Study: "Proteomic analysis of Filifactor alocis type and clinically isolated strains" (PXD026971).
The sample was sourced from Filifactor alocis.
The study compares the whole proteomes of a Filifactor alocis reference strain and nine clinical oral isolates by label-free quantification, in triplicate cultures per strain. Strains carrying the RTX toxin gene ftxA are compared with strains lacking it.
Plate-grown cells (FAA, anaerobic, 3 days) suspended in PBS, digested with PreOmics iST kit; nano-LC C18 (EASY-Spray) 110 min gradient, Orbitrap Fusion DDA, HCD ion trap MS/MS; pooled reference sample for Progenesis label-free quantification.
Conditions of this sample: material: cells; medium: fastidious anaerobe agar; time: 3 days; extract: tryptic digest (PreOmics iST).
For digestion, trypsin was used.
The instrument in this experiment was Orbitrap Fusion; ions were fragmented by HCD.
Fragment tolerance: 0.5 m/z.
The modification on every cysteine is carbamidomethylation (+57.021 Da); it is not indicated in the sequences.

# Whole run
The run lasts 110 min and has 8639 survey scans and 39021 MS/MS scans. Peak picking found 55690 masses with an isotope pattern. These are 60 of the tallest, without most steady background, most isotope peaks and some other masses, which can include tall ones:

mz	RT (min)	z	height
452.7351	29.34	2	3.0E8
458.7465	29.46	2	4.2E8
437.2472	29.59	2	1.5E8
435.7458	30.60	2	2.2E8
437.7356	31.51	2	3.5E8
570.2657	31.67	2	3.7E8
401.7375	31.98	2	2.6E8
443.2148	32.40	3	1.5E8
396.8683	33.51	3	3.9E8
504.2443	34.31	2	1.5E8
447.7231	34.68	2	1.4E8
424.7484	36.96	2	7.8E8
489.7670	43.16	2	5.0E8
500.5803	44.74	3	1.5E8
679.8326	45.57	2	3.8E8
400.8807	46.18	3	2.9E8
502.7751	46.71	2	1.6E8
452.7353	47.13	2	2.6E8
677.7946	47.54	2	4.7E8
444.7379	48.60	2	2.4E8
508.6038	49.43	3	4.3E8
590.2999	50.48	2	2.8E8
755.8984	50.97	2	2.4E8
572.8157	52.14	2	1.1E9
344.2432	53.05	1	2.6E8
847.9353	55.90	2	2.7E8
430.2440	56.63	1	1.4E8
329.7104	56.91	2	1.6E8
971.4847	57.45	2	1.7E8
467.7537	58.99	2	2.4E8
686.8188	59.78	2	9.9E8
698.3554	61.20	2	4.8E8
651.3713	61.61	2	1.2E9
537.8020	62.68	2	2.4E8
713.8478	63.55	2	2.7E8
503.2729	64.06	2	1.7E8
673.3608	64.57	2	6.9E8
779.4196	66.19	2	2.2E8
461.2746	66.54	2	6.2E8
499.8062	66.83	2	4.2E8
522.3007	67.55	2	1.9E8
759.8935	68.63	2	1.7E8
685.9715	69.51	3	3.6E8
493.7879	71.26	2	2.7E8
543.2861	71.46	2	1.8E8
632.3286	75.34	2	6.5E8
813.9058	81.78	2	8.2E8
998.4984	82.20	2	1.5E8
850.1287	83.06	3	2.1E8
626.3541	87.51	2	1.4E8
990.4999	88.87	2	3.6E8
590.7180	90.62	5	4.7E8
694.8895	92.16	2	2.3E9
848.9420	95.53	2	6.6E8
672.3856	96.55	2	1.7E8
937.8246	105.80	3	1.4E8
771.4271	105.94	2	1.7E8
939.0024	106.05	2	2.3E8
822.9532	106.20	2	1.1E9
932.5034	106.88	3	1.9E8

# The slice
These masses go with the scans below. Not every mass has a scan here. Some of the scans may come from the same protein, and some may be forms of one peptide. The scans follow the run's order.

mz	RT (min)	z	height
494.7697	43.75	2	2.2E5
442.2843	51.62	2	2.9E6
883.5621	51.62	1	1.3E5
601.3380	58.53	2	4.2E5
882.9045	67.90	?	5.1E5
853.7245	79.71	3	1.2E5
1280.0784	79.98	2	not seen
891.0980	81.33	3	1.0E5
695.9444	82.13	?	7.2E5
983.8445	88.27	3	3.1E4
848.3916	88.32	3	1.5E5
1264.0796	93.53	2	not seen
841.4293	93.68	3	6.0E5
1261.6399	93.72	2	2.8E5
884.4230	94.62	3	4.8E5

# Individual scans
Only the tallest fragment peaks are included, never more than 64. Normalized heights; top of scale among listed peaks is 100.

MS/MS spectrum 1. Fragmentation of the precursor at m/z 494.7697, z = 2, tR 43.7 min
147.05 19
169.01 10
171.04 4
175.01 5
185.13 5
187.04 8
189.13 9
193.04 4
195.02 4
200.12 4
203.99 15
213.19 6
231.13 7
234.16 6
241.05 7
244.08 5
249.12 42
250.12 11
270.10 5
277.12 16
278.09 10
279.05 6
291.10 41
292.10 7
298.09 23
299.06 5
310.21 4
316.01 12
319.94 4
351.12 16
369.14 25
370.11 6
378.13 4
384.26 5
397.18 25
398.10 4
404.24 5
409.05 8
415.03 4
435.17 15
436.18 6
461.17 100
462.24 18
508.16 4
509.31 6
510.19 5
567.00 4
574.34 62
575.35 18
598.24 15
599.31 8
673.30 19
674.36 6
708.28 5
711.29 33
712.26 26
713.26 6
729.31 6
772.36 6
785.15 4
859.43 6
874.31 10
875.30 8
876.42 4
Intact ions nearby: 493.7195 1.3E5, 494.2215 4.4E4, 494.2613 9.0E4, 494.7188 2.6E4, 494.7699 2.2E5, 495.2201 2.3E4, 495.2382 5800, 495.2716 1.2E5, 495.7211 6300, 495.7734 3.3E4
What it could be:
1. EGEVIGISGK - confident
From: DAK2 domain fusion protein YloV (HMPREF0389_00868, D6GQ93)
Peak assignments: 147.05 y1; 203.99 y2; 291.10 y3; 404.24 y4; 461.17 y5; 574.34 y6; 673.30 y7; 859.43 y9; 316.01 b3; 415.03 b4; 169.01 b2-H2O; 298.09 b3-H2O; 397.18 b4-H2O; 462.24 y5 iso1; 575.35 y6 iso1; 674.36 y7 iso1

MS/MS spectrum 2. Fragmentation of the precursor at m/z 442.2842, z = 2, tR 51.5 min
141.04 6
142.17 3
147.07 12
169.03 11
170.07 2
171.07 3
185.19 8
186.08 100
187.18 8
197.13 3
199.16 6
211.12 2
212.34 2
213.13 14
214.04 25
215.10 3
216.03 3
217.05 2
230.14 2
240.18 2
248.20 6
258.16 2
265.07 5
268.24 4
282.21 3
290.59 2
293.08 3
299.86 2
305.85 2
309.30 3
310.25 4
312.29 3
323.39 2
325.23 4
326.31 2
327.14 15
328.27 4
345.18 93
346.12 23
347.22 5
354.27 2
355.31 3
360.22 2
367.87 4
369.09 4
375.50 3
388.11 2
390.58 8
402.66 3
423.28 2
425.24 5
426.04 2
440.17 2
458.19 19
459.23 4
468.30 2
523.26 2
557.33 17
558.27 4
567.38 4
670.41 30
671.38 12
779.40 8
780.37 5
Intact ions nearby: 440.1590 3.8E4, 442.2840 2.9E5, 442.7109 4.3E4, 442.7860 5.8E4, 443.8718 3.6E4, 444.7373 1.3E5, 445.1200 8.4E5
What it could be:
1. NVIVIPTK - confident
From: DAK2 domain fusion protein YloV (HMPREF0389_00868, D6GQ93)
Peak assignments: 147.07 y1; 248.20 y2; 345.18 y3; 458.19 y4; 557.33 y5; 670.41 y6; 214.04 b2; 327.14 b3; 230.14 y2-H2O; 197.13 b2-NH3; 186.08 a2; 459.23 y4 iso1; 558.27 y5 iso1; 671.38 y6 iso1

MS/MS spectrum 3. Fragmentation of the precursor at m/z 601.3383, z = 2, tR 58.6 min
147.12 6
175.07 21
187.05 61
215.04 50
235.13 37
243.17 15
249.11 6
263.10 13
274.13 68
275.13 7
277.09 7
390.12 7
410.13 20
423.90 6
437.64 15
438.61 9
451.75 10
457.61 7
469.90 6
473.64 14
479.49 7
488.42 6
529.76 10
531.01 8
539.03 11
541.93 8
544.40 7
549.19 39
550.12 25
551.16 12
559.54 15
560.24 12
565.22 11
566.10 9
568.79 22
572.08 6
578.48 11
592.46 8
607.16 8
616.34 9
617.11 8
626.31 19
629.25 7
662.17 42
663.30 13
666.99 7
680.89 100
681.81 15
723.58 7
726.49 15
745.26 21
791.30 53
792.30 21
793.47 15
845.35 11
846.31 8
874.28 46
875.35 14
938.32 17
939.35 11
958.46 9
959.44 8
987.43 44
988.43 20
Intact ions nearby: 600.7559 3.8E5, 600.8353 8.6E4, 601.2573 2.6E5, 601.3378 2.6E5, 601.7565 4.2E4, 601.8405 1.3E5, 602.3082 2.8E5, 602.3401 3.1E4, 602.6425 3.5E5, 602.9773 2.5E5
What it could be:
1. TLLEEQEIVK - confident
From: EDD domain protein, DegV family (HMPREF0389_01244, D6GT07)
Peak assignments: 147.12 y1; 488.42 y4; 616.34 y5; 745.26 y6; 874.28 y7; 437.64 y7^2+; 987.43 y8; 215.04 b2; 938.32 b8-H2O; 187.05 a2; 592.46 parent-H2O^2+; 875.35 y7 iso1; 988.43 y8 iso1

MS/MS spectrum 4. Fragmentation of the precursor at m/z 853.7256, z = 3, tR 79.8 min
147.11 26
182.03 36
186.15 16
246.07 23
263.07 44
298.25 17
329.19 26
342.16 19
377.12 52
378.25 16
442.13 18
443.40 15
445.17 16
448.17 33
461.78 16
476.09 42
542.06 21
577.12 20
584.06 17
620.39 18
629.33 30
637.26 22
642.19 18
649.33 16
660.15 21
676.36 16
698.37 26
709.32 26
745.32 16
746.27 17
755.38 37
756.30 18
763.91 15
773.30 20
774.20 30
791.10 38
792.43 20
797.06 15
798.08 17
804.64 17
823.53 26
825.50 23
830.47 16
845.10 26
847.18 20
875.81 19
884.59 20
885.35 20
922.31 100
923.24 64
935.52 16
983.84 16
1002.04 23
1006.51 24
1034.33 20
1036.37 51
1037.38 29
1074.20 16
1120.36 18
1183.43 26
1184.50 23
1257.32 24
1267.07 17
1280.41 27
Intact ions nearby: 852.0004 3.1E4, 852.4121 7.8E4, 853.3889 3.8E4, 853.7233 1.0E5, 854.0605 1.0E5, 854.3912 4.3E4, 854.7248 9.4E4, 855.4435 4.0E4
What it could be:
1. DM(ox)NVTTIIEGGQTM(ox)NPSTEDFVK - confident
From: DAK2 domain fusion protein YloV (HMPREF0389_00868, D6GQ93)
Peak assignments: 147.11 y1; 246.07 y2; 637.26 y5; 825.50 y7; 922.31 y8; 461.78 y8^2+; 1036.37 y9; 1183.43 y10; 763.91 y14^2+; 885.35 y16^2+; 263.07 b2; 377.12 b3; 476.09 b4; 577.12 b5; 791.10 b7; 660.15 b6-H2O; 773.30 b7-H2O; 774.20 b7-NH3; 629.33 b12-H2O^2+; 378.25 b3 iso1; 923.24 y8 iso1; 1037.38 y9 iso1; 1184.50 y10 iso1

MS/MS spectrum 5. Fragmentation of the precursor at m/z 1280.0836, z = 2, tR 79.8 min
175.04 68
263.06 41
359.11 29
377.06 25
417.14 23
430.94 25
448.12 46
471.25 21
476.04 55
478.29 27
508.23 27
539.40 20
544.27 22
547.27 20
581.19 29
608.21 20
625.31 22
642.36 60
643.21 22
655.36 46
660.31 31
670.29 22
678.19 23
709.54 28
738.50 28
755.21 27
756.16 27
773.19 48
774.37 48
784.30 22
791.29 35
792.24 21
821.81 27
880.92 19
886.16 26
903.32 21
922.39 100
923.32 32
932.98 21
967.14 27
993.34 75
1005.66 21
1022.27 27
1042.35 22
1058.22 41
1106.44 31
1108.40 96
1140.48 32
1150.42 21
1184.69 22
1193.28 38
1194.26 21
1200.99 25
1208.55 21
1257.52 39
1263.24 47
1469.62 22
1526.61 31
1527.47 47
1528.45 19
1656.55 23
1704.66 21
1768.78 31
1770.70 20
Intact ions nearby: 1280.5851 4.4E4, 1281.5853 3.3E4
The same neutral mass as scan 4, in a different charge state and at about the same time. Recurring here: that scan's b2, b3, b4, b7 and y8.
What it could be:
1. DM(ox)NVTTIIEGGQTM(ox)NPSTEDFVK - confident
From: DAK2 domain fusion protein YloV (HMPREF0389_00868, D6GQ93)
Peak assignments: 508.23 y4; 738.50 y6; 922.39 y8; 1469.62 y13; 1526.61 y14; 1768.78 y16; 1042.35 y19^2+; 263.06 b2; 377.06 b3; 476.04 b4; 678.19 b6; 791.29 b7; 359.11 b3-H2O; 660.31 b6-H2O; 1257.52 b12-H2O; 448.12 a4; 792.24 b7 iso1; 923.32 y8 iso1

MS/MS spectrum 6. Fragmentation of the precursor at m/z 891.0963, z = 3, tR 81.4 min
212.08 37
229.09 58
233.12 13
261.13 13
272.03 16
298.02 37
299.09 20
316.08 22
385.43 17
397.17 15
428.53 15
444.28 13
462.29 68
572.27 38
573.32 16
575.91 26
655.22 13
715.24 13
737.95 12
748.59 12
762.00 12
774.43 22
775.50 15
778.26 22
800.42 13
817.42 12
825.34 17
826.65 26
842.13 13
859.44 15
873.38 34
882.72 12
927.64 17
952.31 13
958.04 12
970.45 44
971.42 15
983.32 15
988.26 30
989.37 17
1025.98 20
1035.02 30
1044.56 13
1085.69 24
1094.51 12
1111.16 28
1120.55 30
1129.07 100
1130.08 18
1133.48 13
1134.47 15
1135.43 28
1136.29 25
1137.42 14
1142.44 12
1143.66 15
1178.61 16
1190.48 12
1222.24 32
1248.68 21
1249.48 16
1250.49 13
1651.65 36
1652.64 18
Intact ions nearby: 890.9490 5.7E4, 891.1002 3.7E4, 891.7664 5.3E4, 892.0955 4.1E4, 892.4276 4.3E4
What it could be:
1. NNSVSTSQTTPHQFYEQFLPFAK - probable
From: EDD domain protein, DegV family (HMPREF0389_01244, D6GT07)
Peak assignments: 462.29 y4; 1142.44 y9; 572.27 y9^2+; 778.26 y12^2+; 1651.65 y13; 826.65 y13^2+; 927.64 y15^2+; 1035.02 y17^2+; 1085.69 y18^2+; 1129.07 y19^2+; 1178.61 y20^2+; 1222.24 y21^2+; 229.09 b2; 316.08 b3; 444.28 y4-H2O; 817.42 y13-H2O^2+; 212.08 b2-NH3; 298.02 b3-H2O; 397.17 b4-H2O; 800.42 b8-H2O; 1652.64 y13 iso1

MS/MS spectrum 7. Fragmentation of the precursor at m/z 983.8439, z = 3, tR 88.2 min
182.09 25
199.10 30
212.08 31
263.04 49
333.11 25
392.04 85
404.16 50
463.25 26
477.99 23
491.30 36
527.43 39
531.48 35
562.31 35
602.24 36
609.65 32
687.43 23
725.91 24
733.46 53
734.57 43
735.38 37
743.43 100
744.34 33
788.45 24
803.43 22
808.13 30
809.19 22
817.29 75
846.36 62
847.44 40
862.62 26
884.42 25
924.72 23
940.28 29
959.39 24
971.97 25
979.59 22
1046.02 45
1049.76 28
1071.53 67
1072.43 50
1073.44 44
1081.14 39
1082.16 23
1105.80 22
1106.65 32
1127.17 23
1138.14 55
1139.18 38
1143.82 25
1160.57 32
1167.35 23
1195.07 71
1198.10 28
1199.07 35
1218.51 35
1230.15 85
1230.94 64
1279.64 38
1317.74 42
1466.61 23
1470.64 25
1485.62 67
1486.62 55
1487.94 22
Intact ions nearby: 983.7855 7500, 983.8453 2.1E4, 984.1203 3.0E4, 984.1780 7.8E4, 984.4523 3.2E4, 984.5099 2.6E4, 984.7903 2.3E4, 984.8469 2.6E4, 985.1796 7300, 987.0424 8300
What it could be:
1. AIDKINSDTIFVFPNNSNIIMAANQAK - probable
From: DAK2 domain fusion protein YloV (HMPREF0389_00868, D6GQ93)
Peak assignments: 531.48 y5; 602.24 y6; 846.36 y8; 959.39 y9; 1160.57 y11; 1485.62 y14; 743.43 y14^2+; 817.29 y15^2+; 884.42 y24^3+; 1071.53 b10; 1218.51 b11; 1317.74 b12; 940.28 y17^2+ or b9-H2O; 847.44 y8 iso1; 1072.43 b10 iso1; 1486.62 y14 iso1

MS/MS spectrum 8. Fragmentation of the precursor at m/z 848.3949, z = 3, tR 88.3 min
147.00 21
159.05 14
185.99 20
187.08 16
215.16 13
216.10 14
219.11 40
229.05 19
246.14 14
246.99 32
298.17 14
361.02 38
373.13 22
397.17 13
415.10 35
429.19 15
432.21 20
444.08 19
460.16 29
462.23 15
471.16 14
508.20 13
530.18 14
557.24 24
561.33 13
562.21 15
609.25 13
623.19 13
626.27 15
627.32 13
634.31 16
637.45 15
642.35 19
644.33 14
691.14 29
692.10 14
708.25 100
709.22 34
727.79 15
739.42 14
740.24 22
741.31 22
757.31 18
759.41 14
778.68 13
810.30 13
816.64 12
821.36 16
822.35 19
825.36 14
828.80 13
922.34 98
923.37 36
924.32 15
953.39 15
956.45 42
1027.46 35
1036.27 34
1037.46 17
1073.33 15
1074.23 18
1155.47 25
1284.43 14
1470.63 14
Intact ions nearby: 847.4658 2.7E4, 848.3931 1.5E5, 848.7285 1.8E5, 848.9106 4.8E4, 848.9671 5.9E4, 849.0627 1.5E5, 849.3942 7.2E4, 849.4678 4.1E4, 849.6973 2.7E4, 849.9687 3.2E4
Against scan 5, the neutral mass is about 15.99 Da lighter. The peaks in common include scan 5's y4 and y8. Moved by the same mass: that scan's b2 to 246.99, b3 to 361.02, b4 to 460.16.
What it could be:
1. DMNVTTIIEGGQTM(ox)NPSTEDFVK - confident
From: DAK2 domain fusion protein YloV (HMPREF0389_00868, D6GQ93)
Peak assignments: 147.00 y1; 246.14 y2; 508.20 y4; 825.36 y7; 922.34 y8; 1036.27 y9; 1284.43 y11; 828.80 y15^2+; 246.99 b2; 361.02 b3; 460.16 b4; 757.31 b7-H2O; 557.24 b11-H2O^2+; 219.11 a2; 229.05 y2-NH3 or b2-H2O; 923.37 y8 iso1; 1037.46 y9 iso1

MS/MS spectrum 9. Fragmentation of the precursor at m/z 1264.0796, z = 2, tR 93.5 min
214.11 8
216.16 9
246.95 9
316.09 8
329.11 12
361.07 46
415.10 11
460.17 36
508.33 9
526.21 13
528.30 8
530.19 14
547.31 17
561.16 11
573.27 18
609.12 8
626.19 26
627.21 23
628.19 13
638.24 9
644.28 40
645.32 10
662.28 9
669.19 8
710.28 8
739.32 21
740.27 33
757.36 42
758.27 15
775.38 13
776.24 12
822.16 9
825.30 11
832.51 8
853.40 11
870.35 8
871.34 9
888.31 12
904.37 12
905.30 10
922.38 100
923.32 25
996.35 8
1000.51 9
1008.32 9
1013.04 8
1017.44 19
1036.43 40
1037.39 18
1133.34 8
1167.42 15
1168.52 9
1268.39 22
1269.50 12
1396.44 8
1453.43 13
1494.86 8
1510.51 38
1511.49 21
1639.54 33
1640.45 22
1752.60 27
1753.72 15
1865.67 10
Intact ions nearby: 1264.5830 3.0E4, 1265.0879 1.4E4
Compared with scan 8, the neutral mass is about 16.02 Da lighter. The peaks in common include that scan's b2, b3, b4, y4, y7, y8 and y9. Moved by the same mass: that scan's y11 to 1268.39.
What it could be:
1. DMNVTTIIEGGQTMNPSTEDFVK - probable
From: DAK2 domain fusion protein YloV (HMPREF0389_00868, D6GQ93)
Peak assignments: 508.33 y4; 825.30 y7; 922.38 y8; 1036.43 y9; 1167.42 y10; 1268.39 y11; 1396.44 y12; 1453.43 y13; 1510.51 y14; 1639.54 y15; 1752.60 y16; 1865.67 y17; 246.95 b2; 361.07 b3; 460.17 b4; 561.16 b5; 662.28 b6; 775.38 b7; 888.31 b8; 1017.44 b9; 904.37 y8-H2O; 644.28 b6-H2O; 757.36 b7-H2O; 870.35 b8-H2O; 871.34 b8-NH3; 1000.51 b9-NH3; 645.32 b6-H2O iso1; 923.32 y8 iso1; 1037.39 y9 iso1; 1168.52 y10 iso1; 1269.50 y11 iso1; 1511.49 y14 iso1; 1640.45 y15 iso1; 1753.72 y16 iso1

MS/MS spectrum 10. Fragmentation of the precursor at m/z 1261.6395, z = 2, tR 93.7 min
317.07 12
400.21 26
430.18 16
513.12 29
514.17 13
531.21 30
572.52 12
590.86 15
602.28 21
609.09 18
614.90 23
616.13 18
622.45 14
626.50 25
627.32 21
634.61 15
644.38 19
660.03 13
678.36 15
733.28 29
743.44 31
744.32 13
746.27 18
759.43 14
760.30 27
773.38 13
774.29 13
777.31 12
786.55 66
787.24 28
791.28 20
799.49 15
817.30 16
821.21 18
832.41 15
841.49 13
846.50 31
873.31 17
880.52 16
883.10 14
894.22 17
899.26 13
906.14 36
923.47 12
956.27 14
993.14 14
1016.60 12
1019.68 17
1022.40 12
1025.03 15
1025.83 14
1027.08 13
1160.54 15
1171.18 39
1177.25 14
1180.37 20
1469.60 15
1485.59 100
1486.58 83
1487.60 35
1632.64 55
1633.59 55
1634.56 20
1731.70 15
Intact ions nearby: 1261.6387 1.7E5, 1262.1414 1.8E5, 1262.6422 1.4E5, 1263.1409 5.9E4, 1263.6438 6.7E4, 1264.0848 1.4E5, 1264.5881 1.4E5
Against scan 7, this peptide measures about 427.25 Da lighter. Shared peaks include scan 7's y6, y8, y11, y14, y14^2+ and y15^2+. Moved by the same mass: scan 7's b10 to 644.38 (b6 here), b11 to 791.28 (b7 here).
What it could be:
1. INSDTIFVFPNNSNIIMAANQAK - probable
From: DAK2 domain fusion protein YloV (HMPREF0389_00868, D6GQ93)
Peak assignments: 602.28 y6; 733.28 y7; 846.50 y8; 1160.54 y11; 1485.59 y14; 743.44 y14^2+; 1632.64 y15; 817.30 y15^2+; 1731.70 y16; 430.18 b4; 644.38 b6; 791.28 b7; 513.12 b5-H2O; 773.38 b7-H2O; 774.29 b7-NH3; 873.31 b8-NH3; 531.21 y5 or b5; 1486.58 y14 iso1; 1633.59 y15 iso1

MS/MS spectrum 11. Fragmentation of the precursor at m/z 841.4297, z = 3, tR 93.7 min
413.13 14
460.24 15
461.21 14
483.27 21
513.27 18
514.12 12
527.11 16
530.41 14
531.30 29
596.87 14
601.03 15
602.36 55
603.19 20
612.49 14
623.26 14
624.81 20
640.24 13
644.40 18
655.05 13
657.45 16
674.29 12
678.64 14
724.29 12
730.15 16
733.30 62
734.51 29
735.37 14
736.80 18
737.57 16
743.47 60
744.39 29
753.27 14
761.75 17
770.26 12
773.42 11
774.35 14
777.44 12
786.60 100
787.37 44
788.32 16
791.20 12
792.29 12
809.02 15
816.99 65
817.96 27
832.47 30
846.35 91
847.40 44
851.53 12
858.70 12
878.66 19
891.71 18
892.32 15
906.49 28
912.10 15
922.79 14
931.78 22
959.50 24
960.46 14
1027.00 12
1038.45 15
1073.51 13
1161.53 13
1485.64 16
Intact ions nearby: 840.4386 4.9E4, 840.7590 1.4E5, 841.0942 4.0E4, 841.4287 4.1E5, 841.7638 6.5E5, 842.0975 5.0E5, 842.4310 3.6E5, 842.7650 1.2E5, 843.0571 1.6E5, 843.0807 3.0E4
The same neutral mass as scan 10, at another charge and at about the same time. Recurring here: scan 10's b6, y6, y7, y8, y14, y14^2+ and y15^2+.
What it could be:
1. INSDTIFVFPNNSNIIMAANQAK - confident
From: DAK2 domain fusion protein YloV (HMPREF0389_00868, D6GQ93)
Peak assignments: 460.24 y4; 602.36 y6; 733.30 y7; 846.35 y8; 959.50 y9; 1073.51 y10; 1485.64 y14; 743.47 y14^2+; 816.99 y15^2+; 644.40 b6; 624.81 b11^2+; 413.13 b4-NH3; 774.35 b7-NH3; 513.27 b5-H2O or y5-H2O; 531.30 y5 or b5; 773.42 b7-H2O or b14-H2O^2+; 603.19 y6 iso1; 847.40 y8 iso1; 960.46 y9 iso1

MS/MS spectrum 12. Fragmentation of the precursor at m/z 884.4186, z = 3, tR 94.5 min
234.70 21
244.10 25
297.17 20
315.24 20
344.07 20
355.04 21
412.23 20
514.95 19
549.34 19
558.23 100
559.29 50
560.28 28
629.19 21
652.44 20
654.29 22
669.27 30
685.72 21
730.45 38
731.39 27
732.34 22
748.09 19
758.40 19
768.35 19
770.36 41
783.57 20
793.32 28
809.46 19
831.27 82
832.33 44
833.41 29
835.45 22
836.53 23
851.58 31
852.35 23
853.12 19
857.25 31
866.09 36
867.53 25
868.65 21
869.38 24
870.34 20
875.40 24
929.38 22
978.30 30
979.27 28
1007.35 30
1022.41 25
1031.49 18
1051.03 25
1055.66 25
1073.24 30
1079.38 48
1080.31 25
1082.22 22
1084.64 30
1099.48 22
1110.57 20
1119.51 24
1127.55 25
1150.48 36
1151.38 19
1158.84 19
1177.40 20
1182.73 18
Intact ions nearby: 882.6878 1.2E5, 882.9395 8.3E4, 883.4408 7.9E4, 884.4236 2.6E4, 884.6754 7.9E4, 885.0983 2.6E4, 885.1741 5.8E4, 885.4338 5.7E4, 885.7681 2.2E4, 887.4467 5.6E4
What it could be: unknown

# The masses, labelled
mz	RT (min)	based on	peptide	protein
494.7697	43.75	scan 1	EGEVIGISGK	DAK2 domain fusion protein YloV (D6GQ93)
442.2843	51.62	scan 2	NVIVIPTK	DAK2 domain fusion protein YloV (D6GQ93)
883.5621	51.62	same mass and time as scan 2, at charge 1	NVIVIPTK	DAK2 domain fusion protein YloV (D6GQ93)
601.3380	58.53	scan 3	TLLEEQEIVK	EDD domain protein, DegV family (D6GT07)
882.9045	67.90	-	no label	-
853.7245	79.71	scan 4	DM(ox)NVTTIIEGGQTM(ox)NPSTEDFVK	DAK2 domain fusion protein YloV (D6GQ93)
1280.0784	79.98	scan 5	DM(ox)NVTTIIEGGQTM(ox)NPSTEDFVK	DAK2 domain fusion protein YloV (D6GQ93)
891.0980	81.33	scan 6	NNSVSTSQTTPHQFYEQFLPFAK	EDD domain protein, DegV family (D6GT07)
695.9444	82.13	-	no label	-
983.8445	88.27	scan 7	AIDKINSDTIFVFPNNSNIIMAANQAK	DAK2 domain fusion protein YloV (D6GQ93)
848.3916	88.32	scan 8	DMNVTTIIEGGQTM(ox)NPSTEDFVK	DAK2 domain fusion protein YloV (D6GQ93)
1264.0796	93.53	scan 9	DMNVTTIIEGGQTMNPSTEDFVK	DAK2 domain fusion protein YloV (D6GQ93)
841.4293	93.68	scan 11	INSDTIFVFPNNSNIIMAANQAK	DAK2 domain fusion protein YloV (D6GQ93)
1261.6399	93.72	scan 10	INSDTIFVFPNNSNIIMAANQAK	DAK2 domain fusion protein YloV (D6GQ93)
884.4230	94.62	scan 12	no label	-

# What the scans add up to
- Scans 1, 2, 4, 5, 7, 8, 9, 10 and 11: 5 peptides of DAK2 domain fusion protein YloV (HMPREF0389_00868, D6GQ93). These scans cover residues 341-390, 396-403 and 456-465 of its 538 residues.
- Scans 3 and 6: 2 peptides of EDD domain protein, DegV family (HMPREF0389_01244, D6GT07). These scans cover residues 60-82 and 254-263 of its 296 residues.